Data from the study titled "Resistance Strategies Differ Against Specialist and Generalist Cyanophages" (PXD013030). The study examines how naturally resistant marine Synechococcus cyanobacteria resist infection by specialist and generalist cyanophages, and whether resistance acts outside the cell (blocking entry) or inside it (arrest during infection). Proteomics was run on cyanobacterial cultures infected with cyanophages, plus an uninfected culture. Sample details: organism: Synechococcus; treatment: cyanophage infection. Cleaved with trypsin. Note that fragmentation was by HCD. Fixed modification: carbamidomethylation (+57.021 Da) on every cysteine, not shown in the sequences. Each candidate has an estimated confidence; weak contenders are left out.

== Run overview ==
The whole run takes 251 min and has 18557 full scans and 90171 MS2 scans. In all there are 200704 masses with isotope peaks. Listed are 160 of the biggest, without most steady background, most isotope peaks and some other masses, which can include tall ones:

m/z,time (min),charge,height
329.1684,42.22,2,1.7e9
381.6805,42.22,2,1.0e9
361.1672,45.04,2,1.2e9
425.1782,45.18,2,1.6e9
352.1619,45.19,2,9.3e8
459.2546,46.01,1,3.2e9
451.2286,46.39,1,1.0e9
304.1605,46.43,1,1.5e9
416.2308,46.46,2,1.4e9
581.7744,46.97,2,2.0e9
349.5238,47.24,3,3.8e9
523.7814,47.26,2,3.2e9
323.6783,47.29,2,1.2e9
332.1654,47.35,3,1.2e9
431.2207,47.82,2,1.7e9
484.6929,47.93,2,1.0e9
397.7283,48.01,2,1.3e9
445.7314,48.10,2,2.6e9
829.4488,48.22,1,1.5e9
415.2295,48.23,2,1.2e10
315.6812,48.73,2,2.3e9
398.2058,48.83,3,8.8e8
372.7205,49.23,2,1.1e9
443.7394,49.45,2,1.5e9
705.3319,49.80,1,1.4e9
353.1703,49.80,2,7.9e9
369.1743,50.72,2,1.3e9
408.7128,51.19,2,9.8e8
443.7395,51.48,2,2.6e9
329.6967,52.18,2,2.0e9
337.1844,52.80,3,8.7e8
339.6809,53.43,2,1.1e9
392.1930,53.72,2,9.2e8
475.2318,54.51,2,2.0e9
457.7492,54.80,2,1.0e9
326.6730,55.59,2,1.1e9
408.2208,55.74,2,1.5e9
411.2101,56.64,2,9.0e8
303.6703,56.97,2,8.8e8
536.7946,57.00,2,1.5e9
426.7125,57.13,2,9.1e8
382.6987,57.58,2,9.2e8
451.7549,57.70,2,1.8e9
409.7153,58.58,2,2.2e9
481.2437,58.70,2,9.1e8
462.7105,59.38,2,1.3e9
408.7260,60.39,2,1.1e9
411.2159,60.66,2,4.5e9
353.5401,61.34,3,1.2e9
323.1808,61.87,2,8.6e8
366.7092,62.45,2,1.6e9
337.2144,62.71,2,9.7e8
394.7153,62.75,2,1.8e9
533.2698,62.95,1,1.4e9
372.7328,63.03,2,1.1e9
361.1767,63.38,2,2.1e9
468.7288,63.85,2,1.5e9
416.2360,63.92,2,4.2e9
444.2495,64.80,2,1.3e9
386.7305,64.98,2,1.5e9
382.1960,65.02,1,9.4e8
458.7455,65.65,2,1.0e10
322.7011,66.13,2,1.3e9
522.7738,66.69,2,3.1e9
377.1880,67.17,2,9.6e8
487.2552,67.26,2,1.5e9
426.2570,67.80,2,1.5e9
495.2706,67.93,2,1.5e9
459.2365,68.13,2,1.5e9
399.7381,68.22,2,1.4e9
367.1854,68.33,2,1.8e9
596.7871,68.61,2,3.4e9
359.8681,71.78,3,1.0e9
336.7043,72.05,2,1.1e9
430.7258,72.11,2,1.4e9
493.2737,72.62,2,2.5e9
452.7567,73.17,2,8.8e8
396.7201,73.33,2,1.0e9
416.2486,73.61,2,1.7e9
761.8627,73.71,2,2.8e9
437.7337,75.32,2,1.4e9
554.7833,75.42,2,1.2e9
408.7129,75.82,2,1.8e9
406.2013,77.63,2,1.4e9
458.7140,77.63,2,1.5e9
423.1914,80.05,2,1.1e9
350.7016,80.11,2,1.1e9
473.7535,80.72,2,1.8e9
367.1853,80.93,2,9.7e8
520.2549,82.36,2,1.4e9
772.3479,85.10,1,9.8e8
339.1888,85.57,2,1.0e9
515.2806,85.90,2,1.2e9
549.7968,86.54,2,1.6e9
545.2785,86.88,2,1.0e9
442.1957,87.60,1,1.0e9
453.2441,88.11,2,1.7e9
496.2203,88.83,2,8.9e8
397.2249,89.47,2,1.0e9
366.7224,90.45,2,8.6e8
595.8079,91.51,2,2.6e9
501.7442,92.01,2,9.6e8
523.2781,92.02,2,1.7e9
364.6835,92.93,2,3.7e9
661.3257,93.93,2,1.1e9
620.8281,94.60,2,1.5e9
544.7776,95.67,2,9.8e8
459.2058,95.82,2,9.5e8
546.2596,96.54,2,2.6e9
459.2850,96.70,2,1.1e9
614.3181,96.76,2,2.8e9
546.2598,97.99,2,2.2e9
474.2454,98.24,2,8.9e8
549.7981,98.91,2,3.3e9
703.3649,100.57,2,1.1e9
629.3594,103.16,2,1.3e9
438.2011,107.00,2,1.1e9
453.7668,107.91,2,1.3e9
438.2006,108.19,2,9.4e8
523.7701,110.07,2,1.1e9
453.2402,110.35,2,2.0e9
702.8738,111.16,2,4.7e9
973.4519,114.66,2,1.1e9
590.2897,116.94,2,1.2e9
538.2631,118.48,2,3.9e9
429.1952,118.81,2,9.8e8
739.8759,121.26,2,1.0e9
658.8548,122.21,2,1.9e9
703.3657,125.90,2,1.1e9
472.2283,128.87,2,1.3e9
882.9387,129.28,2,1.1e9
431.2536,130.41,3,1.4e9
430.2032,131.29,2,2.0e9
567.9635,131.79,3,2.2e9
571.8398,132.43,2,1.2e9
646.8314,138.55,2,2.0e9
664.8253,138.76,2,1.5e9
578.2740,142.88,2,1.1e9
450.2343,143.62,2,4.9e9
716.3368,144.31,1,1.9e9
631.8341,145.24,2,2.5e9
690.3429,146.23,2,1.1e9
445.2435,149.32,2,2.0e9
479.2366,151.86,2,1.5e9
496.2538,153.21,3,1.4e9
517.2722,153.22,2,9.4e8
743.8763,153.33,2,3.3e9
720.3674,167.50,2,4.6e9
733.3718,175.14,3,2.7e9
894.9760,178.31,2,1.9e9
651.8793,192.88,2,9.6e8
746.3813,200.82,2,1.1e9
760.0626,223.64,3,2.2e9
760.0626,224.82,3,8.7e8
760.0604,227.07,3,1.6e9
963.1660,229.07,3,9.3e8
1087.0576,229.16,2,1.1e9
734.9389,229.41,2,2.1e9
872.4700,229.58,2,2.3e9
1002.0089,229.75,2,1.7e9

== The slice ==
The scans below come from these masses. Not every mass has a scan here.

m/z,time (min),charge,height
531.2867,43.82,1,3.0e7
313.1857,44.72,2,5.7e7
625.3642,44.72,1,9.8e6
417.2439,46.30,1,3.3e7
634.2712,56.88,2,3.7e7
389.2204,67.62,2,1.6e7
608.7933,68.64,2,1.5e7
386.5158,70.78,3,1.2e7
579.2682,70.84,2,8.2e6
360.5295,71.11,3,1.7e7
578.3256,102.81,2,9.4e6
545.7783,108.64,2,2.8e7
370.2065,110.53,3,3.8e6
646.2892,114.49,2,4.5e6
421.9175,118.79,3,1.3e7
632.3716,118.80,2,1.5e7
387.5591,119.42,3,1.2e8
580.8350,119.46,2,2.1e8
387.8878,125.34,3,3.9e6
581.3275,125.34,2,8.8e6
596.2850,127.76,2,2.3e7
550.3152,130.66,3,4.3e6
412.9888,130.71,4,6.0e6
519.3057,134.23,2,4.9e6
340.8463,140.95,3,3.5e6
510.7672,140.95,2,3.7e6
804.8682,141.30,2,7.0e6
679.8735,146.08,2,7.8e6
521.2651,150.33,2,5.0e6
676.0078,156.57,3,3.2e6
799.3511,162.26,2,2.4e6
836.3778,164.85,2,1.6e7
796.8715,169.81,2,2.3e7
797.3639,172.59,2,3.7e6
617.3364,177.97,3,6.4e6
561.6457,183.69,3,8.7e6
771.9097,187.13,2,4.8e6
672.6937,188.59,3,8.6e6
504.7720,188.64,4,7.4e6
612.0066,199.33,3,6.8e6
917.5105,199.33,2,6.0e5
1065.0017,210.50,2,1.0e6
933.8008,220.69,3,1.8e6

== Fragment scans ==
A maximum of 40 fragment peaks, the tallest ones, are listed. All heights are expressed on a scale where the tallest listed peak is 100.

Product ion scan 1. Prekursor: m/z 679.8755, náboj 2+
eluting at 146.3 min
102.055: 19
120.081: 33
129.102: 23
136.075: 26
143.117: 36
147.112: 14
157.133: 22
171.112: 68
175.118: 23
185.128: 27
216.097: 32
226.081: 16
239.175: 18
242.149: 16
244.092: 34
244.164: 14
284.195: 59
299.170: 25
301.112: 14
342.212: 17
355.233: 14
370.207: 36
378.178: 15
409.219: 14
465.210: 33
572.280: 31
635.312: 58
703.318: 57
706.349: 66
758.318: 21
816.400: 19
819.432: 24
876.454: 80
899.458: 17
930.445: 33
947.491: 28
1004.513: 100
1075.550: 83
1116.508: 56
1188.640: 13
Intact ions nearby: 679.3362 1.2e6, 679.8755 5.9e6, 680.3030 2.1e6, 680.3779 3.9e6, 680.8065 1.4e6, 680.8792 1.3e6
Marked peaks: y1-H2O 129.102 | a2 143.117 | y1 147.112 | int(AI-CO) 157.133 | b2 171.112 | int(AI) 185.128 | int(IAG) 242.149 | b3 284.195 | int(GAGL) 299.170 | b4 355.233 | y3 378.178 | y4 465.210 | y6 635.312 | y7 706.349 | y8 819.432 | y9 876.454 | y10 947.491 | y11 1004.513 | y12 1075.550 | y13 1188.640
Possible sequences:
- VAIAGAGLAGLSCAK | 0.99

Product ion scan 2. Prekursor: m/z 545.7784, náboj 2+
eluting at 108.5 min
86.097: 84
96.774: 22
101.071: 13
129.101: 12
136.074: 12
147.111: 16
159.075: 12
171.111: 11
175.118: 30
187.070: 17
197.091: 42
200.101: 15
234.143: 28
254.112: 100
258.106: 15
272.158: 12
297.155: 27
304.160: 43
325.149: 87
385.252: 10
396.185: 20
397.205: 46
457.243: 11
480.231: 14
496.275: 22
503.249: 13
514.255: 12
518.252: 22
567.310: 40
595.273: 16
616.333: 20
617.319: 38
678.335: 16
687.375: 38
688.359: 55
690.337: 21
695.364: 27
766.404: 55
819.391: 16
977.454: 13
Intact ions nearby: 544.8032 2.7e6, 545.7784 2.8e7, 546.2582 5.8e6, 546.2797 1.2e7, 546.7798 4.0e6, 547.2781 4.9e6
Marked peaks: immonium L/I 86.097 | b2 171.111 | y1 175.118 | b3 272.158 | y2 304.160 | y9-H2O++ 480.231 | y4 518.252 | y5 617.319 | y6 688.359 | y7 819.391 | y9 977.454
Possible sequences:
- LGTMAVVDER | 0.99

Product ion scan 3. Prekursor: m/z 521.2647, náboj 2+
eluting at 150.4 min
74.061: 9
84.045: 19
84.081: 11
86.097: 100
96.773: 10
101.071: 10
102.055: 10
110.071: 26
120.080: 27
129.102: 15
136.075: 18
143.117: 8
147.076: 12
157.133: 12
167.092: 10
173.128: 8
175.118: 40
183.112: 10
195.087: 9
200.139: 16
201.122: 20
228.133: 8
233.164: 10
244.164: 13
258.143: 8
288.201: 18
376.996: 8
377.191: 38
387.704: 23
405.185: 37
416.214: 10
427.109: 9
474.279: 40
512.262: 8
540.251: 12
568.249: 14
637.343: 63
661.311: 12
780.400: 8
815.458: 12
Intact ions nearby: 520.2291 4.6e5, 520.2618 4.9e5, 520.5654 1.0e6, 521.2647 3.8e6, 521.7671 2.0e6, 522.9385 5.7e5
Marked peaks: a1 84.045 | immonium L/I 86.097 | immonium Q 101.071 | immonium H 110.071 | immonium Y 136.075 | int(GH-CO) 167.092 | y1 175.118 | a2 183.112 | int(GH) 195.087 | y2 288.201 | a4 377.191 | y5++ 387.704 | b4 405.185 | y6++ 416.214 | y3 474.279 | prec-H2O++ 512.262 | a5 540.251 | b5 568.249 | y4 637.343
Possible sequences:
- (pyro)-QVGHYWLR | 0.99

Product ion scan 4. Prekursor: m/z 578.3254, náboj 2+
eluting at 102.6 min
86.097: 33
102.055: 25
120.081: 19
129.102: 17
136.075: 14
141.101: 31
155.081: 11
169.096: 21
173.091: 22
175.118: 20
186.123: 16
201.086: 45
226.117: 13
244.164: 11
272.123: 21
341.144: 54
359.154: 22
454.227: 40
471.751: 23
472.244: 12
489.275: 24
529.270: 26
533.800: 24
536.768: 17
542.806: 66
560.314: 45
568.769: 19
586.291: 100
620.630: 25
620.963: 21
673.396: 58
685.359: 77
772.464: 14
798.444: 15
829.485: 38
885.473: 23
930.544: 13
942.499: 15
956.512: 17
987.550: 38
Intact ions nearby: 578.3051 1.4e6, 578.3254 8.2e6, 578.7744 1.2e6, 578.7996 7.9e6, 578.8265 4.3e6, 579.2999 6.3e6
Marked peaks: immonium L/I 86.097 | a2 141.101 | b2 169.096 | y1 175.118 | b3 226.117 | y5-NH3 472.244 | y5 489.275 | y12-H2O++ 533.800 | y12++ 542.806 | y6 560.314 | y7 673.396 | y8 772.464 | y9 829.485 | y11 987.550
Possible sequences:
- APGTGVIAGGSIR | 0.99

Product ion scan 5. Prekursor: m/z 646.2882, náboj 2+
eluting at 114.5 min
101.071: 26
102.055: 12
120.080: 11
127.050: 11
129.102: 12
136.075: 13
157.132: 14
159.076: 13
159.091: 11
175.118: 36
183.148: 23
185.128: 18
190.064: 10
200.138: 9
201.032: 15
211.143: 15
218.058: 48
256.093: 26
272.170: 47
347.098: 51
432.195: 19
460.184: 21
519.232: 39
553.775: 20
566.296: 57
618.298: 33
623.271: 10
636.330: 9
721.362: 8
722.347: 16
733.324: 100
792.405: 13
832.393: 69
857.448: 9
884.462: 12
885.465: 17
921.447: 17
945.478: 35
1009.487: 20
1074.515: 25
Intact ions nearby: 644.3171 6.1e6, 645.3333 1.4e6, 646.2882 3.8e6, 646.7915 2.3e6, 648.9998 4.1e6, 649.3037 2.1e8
Marked peaks: immonium E 102.055 | y1 175.118 | a2 190.064 | b2 218.058 | y2 272.170 | b3 347.098 | y3 432.195 | b4 460.184 | y4 519.232 | y5 618.298 | y6 733.324 | y7 832.393 | y8 945.478 | y9 1074.515
Possible sequences:
- GCELVDVSCPR | 0.99

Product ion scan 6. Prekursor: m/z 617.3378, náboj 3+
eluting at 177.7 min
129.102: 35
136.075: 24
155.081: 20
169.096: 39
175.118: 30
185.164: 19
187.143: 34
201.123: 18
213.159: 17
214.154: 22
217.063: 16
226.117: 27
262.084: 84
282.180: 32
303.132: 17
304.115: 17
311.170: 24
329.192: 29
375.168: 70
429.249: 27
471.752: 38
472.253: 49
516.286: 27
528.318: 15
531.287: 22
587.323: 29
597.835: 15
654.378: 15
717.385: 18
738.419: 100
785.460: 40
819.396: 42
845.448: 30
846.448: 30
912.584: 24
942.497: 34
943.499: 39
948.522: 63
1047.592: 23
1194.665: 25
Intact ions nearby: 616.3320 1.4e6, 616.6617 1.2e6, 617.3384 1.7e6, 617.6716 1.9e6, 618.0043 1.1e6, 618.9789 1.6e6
Marked peaks: immonium Y 136.075 | int(PG) 155.081 | int(PA) 169.096 | y1 175.118 | b2 262.084 | int(IPA) 282.180 | b3-CH4SO 311.170 | y3 329.192 | b3 375.168 | int(PAIF) 429.249 | int(PAIFV) 528.318 | y11++ 597.835 | y12++ 654.378 | y14++ 738.419 | y8 785.460 | y9 948.522 | y10 1047.592 | y11 1194.665
Possible sequences:
- M(ox)NIPAIFVYGGTIKPGR | 0.99

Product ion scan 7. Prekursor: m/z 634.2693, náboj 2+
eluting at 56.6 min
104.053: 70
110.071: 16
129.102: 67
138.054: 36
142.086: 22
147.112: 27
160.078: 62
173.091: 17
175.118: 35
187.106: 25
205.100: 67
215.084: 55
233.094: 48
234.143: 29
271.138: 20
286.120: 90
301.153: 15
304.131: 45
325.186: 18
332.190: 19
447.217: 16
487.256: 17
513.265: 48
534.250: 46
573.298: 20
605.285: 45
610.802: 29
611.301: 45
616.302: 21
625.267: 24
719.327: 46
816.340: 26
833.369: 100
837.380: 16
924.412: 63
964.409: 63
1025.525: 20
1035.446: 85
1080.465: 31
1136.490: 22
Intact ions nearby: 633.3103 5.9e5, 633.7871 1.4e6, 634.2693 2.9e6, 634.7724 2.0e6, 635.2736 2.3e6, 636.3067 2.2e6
Marked peaks: immonium M 104.053 | y1-H2O 129.102 | y1 147.112 | int(TA) 173.091 | a2 205.100 | b2-H2O 215.084 | b2 233.094 | b3-H2O 286.120 | b3 304.131 | y3 332.190 | y4 447.217 | y5 534.250 | y6 605.285 | prec-H2O++ 625.267 | y7 719.327 | y8-NH3 816.340 | y8 833.369 | y9 964.409 | y10 1035.446 | y11 1136.490
Possible sequences:
- MTAMNNASDNAK | 0.99

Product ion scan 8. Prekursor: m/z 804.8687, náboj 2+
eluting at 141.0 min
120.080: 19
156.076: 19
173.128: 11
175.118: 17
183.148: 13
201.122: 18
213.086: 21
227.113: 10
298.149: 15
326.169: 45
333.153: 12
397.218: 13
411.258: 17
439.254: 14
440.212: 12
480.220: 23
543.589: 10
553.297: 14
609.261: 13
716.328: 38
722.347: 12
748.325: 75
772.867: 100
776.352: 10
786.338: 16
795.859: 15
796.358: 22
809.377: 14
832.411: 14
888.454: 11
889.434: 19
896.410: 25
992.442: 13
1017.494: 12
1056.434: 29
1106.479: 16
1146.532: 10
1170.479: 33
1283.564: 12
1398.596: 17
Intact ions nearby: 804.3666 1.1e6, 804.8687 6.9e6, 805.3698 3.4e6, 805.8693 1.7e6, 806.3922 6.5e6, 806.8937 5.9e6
Marked peaks: y1 175.118 | a2 183.148 | int(PD) 213.086 | b3 326.169 | a4 411.258 | b4 439.254 | int(PDLN) 440.212 | y4 480.220 | b5 553.297 | y5 609.261 | y13-CH4SO++ 716.328 | y13++ 748.325 | prec-CH4SO++ 772.867 | prec-H2O++ 795.859 | prec-NH3++ 796.358 | y8-CH4SO 832.411 | y8 896.410 | y9-CH4SO 992.442 | y9 1056.434 | y10-CH4SO 1106.479 | y10 1170.479 | y11 1283.564 | y12 1398.596
Possible sequences:
- LPDLNCTSVESAM(ox)R | 0.98

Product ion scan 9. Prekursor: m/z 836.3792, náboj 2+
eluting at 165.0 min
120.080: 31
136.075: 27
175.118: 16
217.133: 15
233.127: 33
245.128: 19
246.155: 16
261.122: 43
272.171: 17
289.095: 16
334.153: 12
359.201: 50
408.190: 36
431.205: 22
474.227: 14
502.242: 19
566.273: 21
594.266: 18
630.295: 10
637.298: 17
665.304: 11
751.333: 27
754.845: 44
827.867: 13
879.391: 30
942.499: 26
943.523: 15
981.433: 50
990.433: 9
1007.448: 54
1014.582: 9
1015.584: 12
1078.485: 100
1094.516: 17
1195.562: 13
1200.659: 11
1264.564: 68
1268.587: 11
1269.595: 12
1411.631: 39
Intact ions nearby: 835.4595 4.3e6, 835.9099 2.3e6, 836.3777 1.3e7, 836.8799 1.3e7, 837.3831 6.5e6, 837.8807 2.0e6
Marked peaks: immonium F 120.080 | immonium Y 136.075 | y1 175.118 | int(PF-CO) 217.133 | a2 233.127 | int(PF) 245.128 | b2 261.122 | y2 272.171 | int(FW) 334.153 | y3 359.201 | b3 408.190 | int(PFW) 431.205 | y4 474.227 | int(PFWA) 502.242 | a4 566.273 | b4 594.266 | int(PFWAQ) 630.295 | b5 665.304 | y6 751.333 | y12++ 754.845 | prec-NH3++ 827.867 | y7 879.391 | y8 1007.448 | y9 1078.485 | y10 1264.564 | y11 1411.631
Possible sequences:
- YPFWAQQNYDSPR | 0.99

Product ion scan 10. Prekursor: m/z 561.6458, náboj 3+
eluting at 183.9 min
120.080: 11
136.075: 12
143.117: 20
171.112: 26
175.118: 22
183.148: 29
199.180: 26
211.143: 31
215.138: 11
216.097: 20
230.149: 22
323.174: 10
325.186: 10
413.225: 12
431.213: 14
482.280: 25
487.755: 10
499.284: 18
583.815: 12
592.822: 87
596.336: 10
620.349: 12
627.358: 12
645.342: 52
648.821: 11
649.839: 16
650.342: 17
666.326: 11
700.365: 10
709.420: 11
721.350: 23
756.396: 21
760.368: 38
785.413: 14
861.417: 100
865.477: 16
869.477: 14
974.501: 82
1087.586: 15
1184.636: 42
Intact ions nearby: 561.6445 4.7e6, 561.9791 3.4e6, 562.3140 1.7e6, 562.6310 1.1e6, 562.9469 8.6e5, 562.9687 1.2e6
Marked peaks: none
Possible sequences: unknown

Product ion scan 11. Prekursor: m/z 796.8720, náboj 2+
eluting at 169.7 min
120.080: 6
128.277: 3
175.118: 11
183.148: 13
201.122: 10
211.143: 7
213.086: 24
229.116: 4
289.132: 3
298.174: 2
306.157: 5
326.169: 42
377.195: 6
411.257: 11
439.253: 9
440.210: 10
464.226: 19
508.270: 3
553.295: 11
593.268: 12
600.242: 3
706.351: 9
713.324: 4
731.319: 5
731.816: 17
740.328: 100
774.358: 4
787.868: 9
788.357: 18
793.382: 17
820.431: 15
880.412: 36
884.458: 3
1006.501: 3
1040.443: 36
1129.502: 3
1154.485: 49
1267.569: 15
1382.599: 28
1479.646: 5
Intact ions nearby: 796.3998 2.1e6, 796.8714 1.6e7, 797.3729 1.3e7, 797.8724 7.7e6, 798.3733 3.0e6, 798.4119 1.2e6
Against scan 8, this peptide measures about 15.99 Da lighter. The peaks in common include scan 8's b3, b4, b5 and y1. Shifted by that mass: scan 8's y4 to 464.226, y5 to 593.268, y8 to 880.412, y9 to 1040.443, y10 to 1154.485.
Marked peaks: y1 175.118 | a2 183.148 | int(DL-CO) 201.122 | b2 211.143 | int(PD) 213.086 | int(DL) 229.116 | y2-NH3 289.132 | a3 298.174 | y2 306.157 | b3 326.169 | y3 377.195 | a4 411.257 | b4 439.253 | int(PDLN) 440.210 | y4 464.226 | b5 553.295 | y5 593.268 | int(PDLNC) 600.242 | b6 713.324 | y13-H2O++ 731.319 | y13-NH3++ 731.816 | y13++ 740.328 | prec-H2O++ 787.868 | prec-NH3++ 788.357 | y8 880.412 | y9 1040.443 | y10 1154.485 | y11 1267.569 | y12 1382.599 | y13 1479.646
Possible sequences:
- LPDLNCTSVESAMR | 0.95

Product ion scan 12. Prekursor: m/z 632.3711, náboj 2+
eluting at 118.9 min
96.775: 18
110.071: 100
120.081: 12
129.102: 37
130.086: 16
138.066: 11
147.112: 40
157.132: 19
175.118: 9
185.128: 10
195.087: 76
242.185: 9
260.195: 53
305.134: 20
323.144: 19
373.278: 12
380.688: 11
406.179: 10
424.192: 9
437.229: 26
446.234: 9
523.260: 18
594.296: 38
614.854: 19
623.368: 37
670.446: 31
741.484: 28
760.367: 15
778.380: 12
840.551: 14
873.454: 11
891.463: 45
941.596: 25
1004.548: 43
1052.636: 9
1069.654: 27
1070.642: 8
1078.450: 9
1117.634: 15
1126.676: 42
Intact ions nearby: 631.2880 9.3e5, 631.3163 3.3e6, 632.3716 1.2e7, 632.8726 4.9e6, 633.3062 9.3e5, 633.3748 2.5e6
Marked peaks: immonium H 110.071 | y1-H2O 129.102 | y1-NH3 130.086 | y1 147.112 | b2 195.087 | y2-H2O 242.185 | y2 260.195 | b3-H2O 305.134 | b3 323.144 | y3 373.278 | b8-H2O++ 380.688 | b4-H2O 406.179 | b4 424.192 | b9-H2O++ 437.229 | b9++ 446.234 | b5 523.260 | b6 594.296 | prec-H2O++ 623.368 | y6 670.446 | y7 741.484 | b8-H2O 760.367 | b8 778.380 | y8 840.551 | b9-H2O 873.454 | b9 891.463 | y9 941.596 | b10 1004.548 | y10-NH3 1052.636 | y10 1069.654 | b11 1117.634 | y11 1126.676
Possible sequences:
- HGQTVAPSLILK | 0.99

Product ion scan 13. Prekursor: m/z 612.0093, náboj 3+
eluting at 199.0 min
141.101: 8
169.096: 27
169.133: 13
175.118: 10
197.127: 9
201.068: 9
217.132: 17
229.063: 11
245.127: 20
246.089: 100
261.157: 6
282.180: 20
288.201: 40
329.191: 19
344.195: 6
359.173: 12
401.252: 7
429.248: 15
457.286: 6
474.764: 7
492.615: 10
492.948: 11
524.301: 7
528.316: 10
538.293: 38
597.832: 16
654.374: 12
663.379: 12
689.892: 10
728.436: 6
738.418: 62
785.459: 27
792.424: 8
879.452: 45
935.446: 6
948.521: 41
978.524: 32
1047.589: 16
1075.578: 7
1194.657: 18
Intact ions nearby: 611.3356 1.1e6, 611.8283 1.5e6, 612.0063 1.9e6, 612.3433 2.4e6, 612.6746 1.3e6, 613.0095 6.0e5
Against scan 6, this peptide measures about 15.99 Da lighter. The peaks in common include that scan's y3, y8, y9, y10, y11, y11++, y12++ and y14++. Moved by the same mass: scan 6's b3 to 359.173.
Marked peaks: int(PA-CO) 141.101 | int(PA) 169.096 | y1 175.118 | b2-NH3 229.063 | b2 246.089 | int(IF) 261.157 | int(IPA) 282.180 | y3 329.191 | b3 359.173 | int(PAIF) 429.248 | y4 457.286 | y9++ 474.764 | y14+++ 492.615 | y14+++ M+1 492.948 | y10++ 524.301 | int(PAIFV) 528.316 | y11++ 597.832 | y12++ 654.374 | y13++ 689.892 | y7 728.436 | y14++ 738.418 | y8 785.459 | y9 948.521 | y10 1047.589 | y11 1194.657
Possible sequences:
- MNIPAIFVYGGTIKPGR | 0.90

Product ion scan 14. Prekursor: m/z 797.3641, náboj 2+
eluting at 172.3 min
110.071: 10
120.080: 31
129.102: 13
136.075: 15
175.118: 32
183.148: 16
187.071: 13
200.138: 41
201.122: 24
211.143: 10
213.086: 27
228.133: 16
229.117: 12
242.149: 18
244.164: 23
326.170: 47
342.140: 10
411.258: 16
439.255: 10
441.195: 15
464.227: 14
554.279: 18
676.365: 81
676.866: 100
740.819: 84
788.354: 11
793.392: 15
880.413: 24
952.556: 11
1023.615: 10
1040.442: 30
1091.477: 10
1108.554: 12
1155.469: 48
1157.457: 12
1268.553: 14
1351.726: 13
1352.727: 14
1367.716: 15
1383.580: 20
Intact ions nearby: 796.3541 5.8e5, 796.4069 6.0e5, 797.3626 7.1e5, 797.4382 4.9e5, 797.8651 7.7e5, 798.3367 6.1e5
Against scan 11, this peptide measures about 0.98 Da heavier. The peaks in common include scan 11's b2, b3, b4, y1, y4, y8 and y9. Moved by the same mass, divided by the ion's charge: scan 11's b5 to 554.279, y10 to 1155.469, y11 to 1268.553, y12 to 1383.580, y13++ to 740.819.
Marked peaks: y1 175.118 | a2 183.148 | b2 211.143 | b3 326.170 | a4 411.258 | b4 439.255 | int(PDLN(deam)) 441.195 | y4 464.227 | b5 554.279 | y13++ 740.819 | prec-H2O++ 788.354 | y8 880.413 | y9 1040.442 | y10 1155.469 | y11 1268.553 | y12 1383.580
Possible sequences:
- LPDLN(deam)CTSVESAMR | 0.99

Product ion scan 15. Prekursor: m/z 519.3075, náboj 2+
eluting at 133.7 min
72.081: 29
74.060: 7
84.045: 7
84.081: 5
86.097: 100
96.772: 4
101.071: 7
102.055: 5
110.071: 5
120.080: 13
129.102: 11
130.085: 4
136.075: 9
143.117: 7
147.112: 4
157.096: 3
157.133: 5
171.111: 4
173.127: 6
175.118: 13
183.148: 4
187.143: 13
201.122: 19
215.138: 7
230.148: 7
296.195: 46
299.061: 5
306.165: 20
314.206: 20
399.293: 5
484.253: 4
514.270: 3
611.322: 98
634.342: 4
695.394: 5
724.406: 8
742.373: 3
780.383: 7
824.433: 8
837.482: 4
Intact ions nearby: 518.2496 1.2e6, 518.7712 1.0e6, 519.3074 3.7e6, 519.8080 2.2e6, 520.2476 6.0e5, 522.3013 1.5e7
Marked peaks: immonium L/I 86.097 | a2 173.127 | y1 175.118 | b2 201.122 | b3-H2O 296.195 | y6++ 306.165 | b3 314.206 | y5 514.270 | y6 611.322 | y7 724.406 | y8 837.482
Possible sequences:
- LSLLPAGNPR | 0.99

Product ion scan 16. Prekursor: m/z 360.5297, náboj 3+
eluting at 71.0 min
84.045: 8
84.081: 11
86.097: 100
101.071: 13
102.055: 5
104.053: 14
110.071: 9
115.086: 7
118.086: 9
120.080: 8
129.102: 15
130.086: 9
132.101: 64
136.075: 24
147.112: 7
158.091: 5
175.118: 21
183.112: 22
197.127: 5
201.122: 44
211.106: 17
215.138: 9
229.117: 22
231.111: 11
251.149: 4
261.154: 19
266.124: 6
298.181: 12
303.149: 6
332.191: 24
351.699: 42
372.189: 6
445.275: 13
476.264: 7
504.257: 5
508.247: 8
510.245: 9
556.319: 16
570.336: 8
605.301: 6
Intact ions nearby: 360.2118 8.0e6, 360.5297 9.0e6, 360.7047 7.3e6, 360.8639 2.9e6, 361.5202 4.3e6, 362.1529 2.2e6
Marked peaks: immonium Q-NH3 84.045 | immonium L/I 86.097 | immonium Q 101.071 | immonium M 104.053 | immonium H 110.071 | y1-NH3 158.091 | y1 175.118 | int(IHQP) 476.264 | b4 510.245 | y6 570.336
Possible sequences:
- MIHQPLGGAR | 0.25

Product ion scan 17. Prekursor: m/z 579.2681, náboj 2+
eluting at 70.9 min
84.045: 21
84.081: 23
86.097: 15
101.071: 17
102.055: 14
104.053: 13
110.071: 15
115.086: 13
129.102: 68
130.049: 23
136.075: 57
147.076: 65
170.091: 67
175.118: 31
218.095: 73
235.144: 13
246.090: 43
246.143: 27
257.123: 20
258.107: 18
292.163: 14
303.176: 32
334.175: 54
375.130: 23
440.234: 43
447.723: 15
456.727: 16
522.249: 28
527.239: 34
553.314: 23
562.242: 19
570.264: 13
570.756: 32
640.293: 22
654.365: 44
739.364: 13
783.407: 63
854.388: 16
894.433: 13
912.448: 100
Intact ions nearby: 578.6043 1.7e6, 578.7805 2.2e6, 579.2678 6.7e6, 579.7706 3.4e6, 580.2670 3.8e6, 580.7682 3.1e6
Marked peaks: immonium E-H2O 84.045 | immonium L/I 86.097 | immonium Q 101.071 | immonium E 102.055 | immonium M 104.053 | immonium H 110.071 | y1 175.118 | a2 218.095 | b2 246.090 | y2 303.176 | b3 375.130 | y3 440.234 | y7-H2O++ 447.723 | y7++ 456.727 | y8++ 522.249 | y4 553.314 | prec-H2O++ 570.264 | prec-NH3++ 570.756 | y5 654.365 | y6 783.407 | y7-H2O 894.433 | y7 912.448
Possible sequences:
- NMEETLHQR | 0.99

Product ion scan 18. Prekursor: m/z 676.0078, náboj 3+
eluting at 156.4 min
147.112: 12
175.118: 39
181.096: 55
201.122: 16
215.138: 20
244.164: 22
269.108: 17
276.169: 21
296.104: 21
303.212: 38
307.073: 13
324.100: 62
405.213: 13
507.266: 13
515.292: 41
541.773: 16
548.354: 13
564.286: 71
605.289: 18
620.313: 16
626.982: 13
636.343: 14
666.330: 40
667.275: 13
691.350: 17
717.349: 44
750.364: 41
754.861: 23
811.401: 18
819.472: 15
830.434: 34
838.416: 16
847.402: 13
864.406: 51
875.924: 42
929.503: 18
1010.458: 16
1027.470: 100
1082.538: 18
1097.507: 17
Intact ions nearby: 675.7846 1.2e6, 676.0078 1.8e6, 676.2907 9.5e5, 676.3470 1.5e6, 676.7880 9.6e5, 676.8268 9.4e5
Marked peaks: none
Possible sequences: unidentified

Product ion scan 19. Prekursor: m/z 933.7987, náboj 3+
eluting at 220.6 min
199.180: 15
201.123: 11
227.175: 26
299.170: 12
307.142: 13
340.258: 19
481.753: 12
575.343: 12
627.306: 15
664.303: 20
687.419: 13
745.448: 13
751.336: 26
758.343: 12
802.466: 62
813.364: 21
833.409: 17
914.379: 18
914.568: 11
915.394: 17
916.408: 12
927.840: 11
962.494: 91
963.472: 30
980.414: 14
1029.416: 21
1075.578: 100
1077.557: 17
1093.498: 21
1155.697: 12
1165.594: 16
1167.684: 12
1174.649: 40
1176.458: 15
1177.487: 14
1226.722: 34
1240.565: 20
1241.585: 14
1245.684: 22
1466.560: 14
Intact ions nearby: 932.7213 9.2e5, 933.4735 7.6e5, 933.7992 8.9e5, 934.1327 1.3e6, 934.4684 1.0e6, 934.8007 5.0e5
Marked peaks: int(LS) 201.123 | int(QAV) 299.170 | y9++ 481.753 | y5 575.343 | y7 745.448 | y8 802.466 | b14++ 813.364 | y9 962.494 | b8 980.414 | y10 1075.578 | b9 1093.498 | y11 1174.649 | b10 1240.565 | y12 1245.684
Possible sequences:
- FKEETETDLFGEQAVLCGGLSELVK | 0.90

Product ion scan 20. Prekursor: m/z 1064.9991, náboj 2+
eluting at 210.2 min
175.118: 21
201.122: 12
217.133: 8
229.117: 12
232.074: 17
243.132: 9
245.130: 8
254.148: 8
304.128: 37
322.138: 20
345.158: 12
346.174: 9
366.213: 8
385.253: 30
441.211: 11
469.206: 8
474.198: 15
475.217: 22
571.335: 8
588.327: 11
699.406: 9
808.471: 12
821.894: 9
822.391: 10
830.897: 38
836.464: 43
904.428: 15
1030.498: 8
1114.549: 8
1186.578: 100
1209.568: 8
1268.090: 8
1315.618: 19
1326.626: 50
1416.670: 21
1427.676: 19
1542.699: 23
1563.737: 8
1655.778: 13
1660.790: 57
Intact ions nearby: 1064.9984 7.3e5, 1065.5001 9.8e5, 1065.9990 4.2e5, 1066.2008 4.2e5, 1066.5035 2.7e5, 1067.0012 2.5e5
Marked peaks: y1 175.118 | int(EV-CO) 201.122 | int(FP-CO) 217.133 | int(EV) 229.117 | int(FP) 245.130 | b3-H2O 304.128 | b3 322.138 | int(PFT) 346.174 | a4 441.211 | b4 469.206 | int(PFTE) 475.217 | y4 588.327 | y14-H2O++ 821.894 | y14-NH3++ 822.391 | y14++ 830.897 | y15++ 904.428 | y10 1186.578 | y11 1315.618 | y12 1416.670 | y13 1563.737 | y14 1660.790
Possible sequences:
- ASYFPFTEPSAEVDVQWR | 0.90

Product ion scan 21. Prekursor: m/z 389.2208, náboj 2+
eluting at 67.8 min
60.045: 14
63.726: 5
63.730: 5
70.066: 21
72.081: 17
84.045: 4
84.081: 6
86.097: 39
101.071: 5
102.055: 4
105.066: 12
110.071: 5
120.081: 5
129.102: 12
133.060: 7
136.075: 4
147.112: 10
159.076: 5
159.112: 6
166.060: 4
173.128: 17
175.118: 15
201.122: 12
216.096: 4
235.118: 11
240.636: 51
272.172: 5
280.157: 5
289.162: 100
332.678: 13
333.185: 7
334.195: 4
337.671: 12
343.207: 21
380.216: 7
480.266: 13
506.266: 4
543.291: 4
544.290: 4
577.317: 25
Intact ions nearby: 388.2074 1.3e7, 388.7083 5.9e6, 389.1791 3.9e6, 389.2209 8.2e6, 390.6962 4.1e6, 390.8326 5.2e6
Marked peaks: immonium S 60.045 | immonium P 70.066 | immonium L/I 86.097 | immonium H 110.071 | a2 173.128 | y1 175.118 | b2 201.122 | int(PH) 235.118 | y4++ 240.636 | y2 272.172 | y5++ 289.162 | y6++ 332.678 | y3 343.207 | prec-H2O++ 380.216 | y4 480.266 | b5 506.266 | y5 577.317
Possible sequences:
- LSPHAPR | 0.99

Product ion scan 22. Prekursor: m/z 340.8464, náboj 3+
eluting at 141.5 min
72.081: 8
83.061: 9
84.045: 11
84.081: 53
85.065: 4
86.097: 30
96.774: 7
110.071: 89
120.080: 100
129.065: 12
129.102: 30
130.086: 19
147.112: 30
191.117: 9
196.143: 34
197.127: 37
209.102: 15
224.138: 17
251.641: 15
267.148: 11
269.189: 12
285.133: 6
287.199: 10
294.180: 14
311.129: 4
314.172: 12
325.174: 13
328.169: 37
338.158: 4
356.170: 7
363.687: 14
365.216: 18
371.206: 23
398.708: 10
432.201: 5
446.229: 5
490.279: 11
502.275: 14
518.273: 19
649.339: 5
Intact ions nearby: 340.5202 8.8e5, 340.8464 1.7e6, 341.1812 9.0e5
Marked peaks: a1 84.045 | immonium K-NH3 84.081 | immonium L/I 86.097 | immonium H 110.071 | immonium F 120.080 | y1-H2O 129.102 | y1-NH3 130.086 | y1 147.112 | a2 197.127 | int(HA) 209.102 | y4++ 251.641 | int(FH) 285.133 | y2 294.180 | y5++ 325.174 | int(FHA) 356.170 | y3 365.216 | y6++ 398.708 | int(FFH) 432.201 | y4 502.275 | y5 649.339
Possible sequences:
- (pyro)-QIFFHAFK | 0.99

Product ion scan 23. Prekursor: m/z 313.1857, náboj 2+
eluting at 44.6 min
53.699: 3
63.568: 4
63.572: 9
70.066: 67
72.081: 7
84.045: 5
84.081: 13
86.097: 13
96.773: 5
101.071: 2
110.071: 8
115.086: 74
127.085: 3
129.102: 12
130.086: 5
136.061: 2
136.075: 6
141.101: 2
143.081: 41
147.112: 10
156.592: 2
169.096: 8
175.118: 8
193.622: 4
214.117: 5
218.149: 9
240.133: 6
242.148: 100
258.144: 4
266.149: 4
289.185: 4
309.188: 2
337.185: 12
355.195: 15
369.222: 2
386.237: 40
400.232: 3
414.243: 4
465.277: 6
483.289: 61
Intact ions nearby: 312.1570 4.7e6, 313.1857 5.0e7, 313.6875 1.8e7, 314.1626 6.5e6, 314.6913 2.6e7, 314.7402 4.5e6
Marked peaks: immonium P 70.066 | immonium K-NH3 84.081 | a2 115.086 | y1-H2O 129.102 | y1-NH3 130.086 | int(AP-CO) 141.101 | b2 143.081 | y1 147.112 | int(AP) 169.096 | y4++ 193.622 | y2 218.149 | b3 240.133 | y5++ 242.148 | int(APP) 266.149 | y3 289.185 | a4 309.188 | b4 337.185 | y4 386.237 | y5 483.289
Possible sequences:
- AAPPAAK | 0.95

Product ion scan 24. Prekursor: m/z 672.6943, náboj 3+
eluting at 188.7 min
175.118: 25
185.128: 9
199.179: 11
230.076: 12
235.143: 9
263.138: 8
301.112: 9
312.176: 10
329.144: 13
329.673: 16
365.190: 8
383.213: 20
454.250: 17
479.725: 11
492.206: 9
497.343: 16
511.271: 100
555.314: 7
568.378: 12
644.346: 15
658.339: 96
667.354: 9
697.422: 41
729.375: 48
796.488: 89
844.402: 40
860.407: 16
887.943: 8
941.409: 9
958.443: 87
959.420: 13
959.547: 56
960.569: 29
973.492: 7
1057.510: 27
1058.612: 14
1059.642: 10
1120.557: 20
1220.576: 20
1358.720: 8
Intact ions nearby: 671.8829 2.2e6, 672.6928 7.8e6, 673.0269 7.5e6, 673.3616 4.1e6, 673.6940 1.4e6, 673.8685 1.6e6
Marked peaks: y1 175.118 | int(LA) 185.128 | int(ND) 230.076 | int(VY-CO) 235.143 | int(VY) 263.138 | int(NDA) 301.112 | y2 312.176 | int(VND) 329.144 | y6++ 329.673 | y7++ 365.190 | y3 383.213 | y4 454.250 | y9++ 479.725 | int(YVND) 492.206 | b5 497.343 | y5 511.271 | b6 568.378 | b12++ 644.346 | y6 658.339 | b7 697.422 | y7 729.375 | b8 796.488 | y8 844.402 | y17++ 887.943 | y9-NH3 941.409 | y9 958.443 | b9 959.547 | y10 1057.510 | b10 1058.612 | y11 1220.576 | b13 1358.720
Possible sequences:
- KLAALAEVYVNDAFGAAHR | 0.99

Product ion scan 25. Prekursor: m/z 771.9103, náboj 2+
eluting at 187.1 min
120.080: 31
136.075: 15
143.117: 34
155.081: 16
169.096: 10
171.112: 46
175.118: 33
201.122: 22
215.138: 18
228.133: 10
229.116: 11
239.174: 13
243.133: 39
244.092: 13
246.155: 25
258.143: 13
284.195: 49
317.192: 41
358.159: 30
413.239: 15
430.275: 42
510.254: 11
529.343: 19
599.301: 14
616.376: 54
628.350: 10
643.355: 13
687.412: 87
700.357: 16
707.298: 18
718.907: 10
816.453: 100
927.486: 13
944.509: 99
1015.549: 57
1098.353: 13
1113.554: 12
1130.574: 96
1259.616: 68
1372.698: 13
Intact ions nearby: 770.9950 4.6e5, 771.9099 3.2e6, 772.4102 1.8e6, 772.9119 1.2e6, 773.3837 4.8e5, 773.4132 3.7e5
Marked peaks: none
Possible sequences: unknown

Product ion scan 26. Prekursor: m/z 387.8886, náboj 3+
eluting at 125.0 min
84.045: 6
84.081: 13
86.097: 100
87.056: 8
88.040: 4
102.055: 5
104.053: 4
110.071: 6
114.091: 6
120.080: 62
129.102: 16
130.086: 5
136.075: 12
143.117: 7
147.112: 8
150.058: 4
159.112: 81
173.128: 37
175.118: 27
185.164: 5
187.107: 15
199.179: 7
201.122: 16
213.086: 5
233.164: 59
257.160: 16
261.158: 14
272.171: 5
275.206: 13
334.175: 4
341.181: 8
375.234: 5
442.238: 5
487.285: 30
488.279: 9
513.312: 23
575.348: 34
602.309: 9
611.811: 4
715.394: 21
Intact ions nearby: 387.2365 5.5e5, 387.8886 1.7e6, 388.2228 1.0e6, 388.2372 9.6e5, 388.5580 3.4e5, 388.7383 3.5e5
Marked peaks: immonium K-NH3 84.081 | immonium L/I 86.097 | immonium D 88.040 | immonium F 120.080 | y1-H2O 129.102 | y1-NH3 130.086 | y1 147.112 | a2 159.112 | b2 187.107 | int(DP) 213.086 | int(FI-CO) 233.164 | int(FI) 261.158 | y2 275.206 | b3 334.175 | int(PN(deam)K) 341.181 | y4 487.285 | y8++ 488.279 | y5 602.309 | y6 715.394
Possible sequences:
- SVFIIDPN(deam)KK | 0.98

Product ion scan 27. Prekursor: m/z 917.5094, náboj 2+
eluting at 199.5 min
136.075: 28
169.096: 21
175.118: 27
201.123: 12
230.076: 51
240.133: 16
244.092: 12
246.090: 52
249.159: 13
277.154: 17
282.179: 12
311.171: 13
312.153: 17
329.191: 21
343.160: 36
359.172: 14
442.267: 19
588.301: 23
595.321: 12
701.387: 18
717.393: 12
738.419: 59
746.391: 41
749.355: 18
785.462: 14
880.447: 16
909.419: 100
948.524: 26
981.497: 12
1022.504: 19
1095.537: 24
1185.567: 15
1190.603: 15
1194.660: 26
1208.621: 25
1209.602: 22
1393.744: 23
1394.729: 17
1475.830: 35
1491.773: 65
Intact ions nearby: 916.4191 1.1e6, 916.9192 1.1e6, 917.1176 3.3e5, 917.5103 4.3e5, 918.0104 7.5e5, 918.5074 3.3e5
The same neutral mass as scan 13, in a different charge state and at about the same time. Recurring here: that scan's b2, b3, y1, y3, y8, y9, y11 and y14++.
Marked peaks: immonium Y 136.075 | y1 175.118 | b2 246.090 | int(IPA) 282.179 | y3 329.191 | b3 359.172 | y14++ 738.419 | y8 785.462 | y9 948.524 | y11 1194.660 | y14 1475.830
Possible sequences:
- MNIPAIFVYGGTIKPGR | 0.90

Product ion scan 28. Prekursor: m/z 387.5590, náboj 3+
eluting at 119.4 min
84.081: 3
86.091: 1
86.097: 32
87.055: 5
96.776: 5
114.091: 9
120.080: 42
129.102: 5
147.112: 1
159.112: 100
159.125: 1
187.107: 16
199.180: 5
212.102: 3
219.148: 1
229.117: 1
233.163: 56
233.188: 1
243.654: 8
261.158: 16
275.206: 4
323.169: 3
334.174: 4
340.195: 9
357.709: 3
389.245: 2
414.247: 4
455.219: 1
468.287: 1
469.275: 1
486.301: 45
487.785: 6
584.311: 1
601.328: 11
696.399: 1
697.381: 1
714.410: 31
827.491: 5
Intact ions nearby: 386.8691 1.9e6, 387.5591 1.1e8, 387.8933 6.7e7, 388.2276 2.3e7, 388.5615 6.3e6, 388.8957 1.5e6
Relative to scan 26, the neutral mass is about 0.99 Da lighter. Shared peaks include scan 26's b2, b3, y1 and y2. Moved by the same mass, divided by the ion's charge: that scan's y4 to 486.301, y5 to 601.328, y6 to 714.410, y8++ to 487.785.
Marked peaks: immonium K-NH3 84.081 | immonium L/I 86.097 | immonium N 87.055 | immonium F 120.080 | y1-H2O 129.102 | y1 147.112 | a2 159.112 | b2 187.107 | int(PN) 212.102 | int(ID) 229.117 | int(FI-CO) 233.163 | y4++ 243.654 | int(FI) 261.158 | y2 275.206 | b3 334.174 | int(PNK) 340.195 | y6++ 357.709 | y3 389.245 | y7++ 414.247 | int(DPNK) 455.219 | y4-H2O 468.287 | y4-NH3 469.275 | y4 486.301 | y8++ 487.785 | y5 601.328 | y6-H2O 696.399 | y6-NH3 697.381 | y6 714.410 | y7 827.491
Possible sequences:
- SVFIIDPNKK | 0.99

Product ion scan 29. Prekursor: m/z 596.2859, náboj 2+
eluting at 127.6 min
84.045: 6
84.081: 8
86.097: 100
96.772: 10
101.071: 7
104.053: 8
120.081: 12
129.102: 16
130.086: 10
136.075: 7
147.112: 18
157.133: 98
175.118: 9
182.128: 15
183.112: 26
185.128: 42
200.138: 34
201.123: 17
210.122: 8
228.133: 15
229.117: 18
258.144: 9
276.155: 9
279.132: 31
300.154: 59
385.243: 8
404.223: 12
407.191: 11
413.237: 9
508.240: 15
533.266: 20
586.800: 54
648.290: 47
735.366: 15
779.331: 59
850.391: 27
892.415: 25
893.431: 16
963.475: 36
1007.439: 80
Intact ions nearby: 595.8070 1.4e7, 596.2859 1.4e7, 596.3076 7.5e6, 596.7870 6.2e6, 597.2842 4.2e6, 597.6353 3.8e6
Marked peaks: immonium E-H2O 84.045 | immonium L/I 86.097 | immonium M 104.053 | a2 157.133 | y1 175.118 | b2 185.128 | int(ID-CO) 201.123 | int(ID) 229.117 | b3 300.154 | a4 385.243 | y4 404.223 | b4 413.237 | y5 533.266 | y6 648.290 | y7 779.331 | y8 892.415 | y9 1007.439
Possible sequences:
- AIDLMDESAAR | 0.99
Further peaks fit a co-eluting peptide: QVLDNLTMEK [z=2] - y1 147.112 | b2 228.133 | y2 276.155 | y3 407.191 | y4 508.240 | y6 735.366 | y7 850.391 | y8 963.475

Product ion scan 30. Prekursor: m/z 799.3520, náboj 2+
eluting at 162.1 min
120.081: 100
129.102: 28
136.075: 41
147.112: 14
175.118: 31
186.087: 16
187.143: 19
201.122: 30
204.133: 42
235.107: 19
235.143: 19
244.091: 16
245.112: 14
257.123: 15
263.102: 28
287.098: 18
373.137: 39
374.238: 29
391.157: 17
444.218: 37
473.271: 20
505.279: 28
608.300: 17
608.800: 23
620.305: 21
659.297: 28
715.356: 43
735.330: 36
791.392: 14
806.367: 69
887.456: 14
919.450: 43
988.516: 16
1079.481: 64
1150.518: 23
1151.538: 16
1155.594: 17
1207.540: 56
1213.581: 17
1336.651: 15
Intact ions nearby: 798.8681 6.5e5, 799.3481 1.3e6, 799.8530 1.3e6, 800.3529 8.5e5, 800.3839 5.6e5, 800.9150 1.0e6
Marked peaks: immonium F 120.081 | y1-H2O 129.102 | y1 147.112 | int(QG) 186.087 | y2 204.133 | a2 235.107 | int(DQ) 244.091 | int(QGA) 257.123 | b2 263.102 | y4 374.238 | b3 391.157 | y5 505.279 | y6 620.305 | y13-H2O++ 659.297 | y7 735.330 | y8 806.367 | y9 919.450 | y10 1079.481 | y11 1150.518 | y12 1207.540
Possible sequences:
- FDQGACLADDMGLGK | 0.99

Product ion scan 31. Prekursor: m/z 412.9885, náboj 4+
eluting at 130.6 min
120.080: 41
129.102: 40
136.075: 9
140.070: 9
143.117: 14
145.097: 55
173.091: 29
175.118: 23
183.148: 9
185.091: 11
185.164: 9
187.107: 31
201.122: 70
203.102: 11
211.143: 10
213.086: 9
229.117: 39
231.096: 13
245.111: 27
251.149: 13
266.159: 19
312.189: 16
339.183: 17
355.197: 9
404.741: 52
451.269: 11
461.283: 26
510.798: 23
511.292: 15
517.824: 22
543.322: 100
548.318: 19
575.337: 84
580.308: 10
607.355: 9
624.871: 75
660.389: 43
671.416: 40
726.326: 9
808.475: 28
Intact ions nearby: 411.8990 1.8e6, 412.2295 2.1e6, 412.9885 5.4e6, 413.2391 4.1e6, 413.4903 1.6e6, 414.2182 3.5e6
Marked peaks: int(TA-CO) 145.097 | int(TA) 173.091 | y1 175.118 | a2 201.122 | int(ET-CO) 203.102 | int(ET-H2O) 213.086 | b2 229.117 | int(ET) 231.096 | int(LH) 251.149 | int(HK) 266.159 | y7++ 404.741 | y8++ 461.283 | y9++ 517.824 | y5 543.322 | y10++ 575.337 | y11++ 624.871 | y12++ 660.389 | y6 671.416 | y7 808.475
Possible sequences:
- VETAVDLLHKPTGIR | 0.99

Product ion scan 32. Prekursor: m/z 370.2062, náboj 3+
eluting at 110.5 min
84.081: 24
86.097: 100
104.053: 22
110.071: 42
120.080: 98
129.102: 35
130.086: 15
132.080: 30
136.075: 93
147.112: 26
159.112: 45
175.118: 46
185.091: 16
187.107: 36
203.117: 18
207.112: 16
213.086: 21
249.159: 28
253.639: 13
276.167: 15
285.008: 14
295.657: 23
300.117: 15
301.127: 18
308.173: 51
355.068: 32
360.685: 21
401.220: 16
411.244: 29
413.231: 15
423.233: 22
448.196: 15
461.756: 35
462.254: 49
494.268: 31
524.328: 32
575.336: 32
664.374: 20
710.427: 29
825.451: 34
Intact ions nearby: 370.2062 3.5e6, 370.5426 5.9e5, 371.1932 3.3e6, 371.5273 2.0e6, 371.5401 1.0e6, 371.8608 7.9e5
Marked peaks: immonium L/I 86.097 | immonium H 110.071 | a2 159.112 | y1 175.118 | b2 187.107 | int(SPD) 300.117 | y8+++ 308.173 | y3 411.244 | y7++ 413.231 | y8++ 461.756 | y4 524.328 | y6 710.427 | y7 825.451
Possible sequences:
- VSPDSVLHVR | 0.99

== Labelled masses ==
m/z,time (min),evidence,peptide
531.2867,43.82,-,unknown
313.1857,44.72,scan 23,AAPPAAK
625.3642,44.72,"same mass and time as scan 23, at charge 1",AAPPAAK
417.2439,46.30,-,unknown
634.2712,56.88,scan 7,MTAMNNASDNAK
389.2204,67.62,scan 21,LSPHAPR
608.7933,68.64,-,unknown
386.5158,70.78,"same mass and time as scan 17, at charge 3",NMEETLHQR
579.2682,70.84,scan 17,NMEETLHQR
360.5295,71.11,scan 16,MIHQPLGGAR (only a guess)
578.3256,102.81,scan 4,APGTGVIAGGSIR
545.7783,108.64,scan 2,LGTMAVVDER
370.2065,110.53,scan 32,VSPDSVLHVR
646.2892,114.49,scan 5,GCELVDVSCPR
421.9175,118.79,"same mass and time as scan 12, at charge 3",HGQTVAPSLILK
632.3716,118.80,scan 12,HGQTVAPSLILK
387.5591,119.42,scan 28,SVFIIDPNKK
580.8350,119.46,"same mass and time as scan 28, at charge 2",SVFIIDPNKK
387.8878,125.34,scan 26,SVFIIDPN(deam)KK
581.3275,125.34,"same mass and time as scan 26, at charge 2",SVFIIDPN(deam)KK
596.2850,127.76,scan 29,AIDLMDESAAR
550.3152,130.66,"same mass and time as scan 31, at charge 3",VETAVDLLHKPTGIR
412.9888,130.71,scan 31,VETAVDLLHKPTGIR
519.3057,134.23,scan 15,LSLLPAGNPR
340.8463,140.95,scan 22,(pyro)-QIFFHAFK
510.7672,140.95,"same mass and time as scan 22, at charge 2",(pyro)-QIFFHAFK
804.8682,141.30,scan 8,LPDLNCTSVESAM(ox)R
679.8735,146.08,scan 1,VAIAGAGLAGLSCAK
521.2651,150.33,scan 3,(pyro)-QVGHYWLR
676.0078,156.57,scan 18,unknown
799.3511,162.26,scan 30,FDQGACLADDMGLGK
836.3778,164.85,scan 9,YPFWAQQNYDSPR
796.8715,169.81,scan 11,LPDLNCTSVESAMR
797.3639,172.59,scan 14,LPDLN(deam)CTSVESAMR
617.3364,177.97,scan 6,M(ox)NIPAIFVYGGTIKPGR
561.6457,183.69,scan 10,unknown
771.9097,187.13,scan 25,unknown
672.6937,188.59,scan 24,KLAALAEVYVNDAFGAAHR
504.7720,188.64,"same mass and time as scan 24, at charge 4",KLAALAEVYVNDAFGAAHR
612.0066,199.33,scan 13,MNIPAIFVYGGTIKPGR
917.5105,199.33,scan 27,MNIPAIFVYGGTIKPGR
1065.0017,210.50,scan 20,ASYFPFTEPSAEVDVQWR
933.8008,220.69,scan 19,FKEETETDLFGEQAVLCGGLSELVK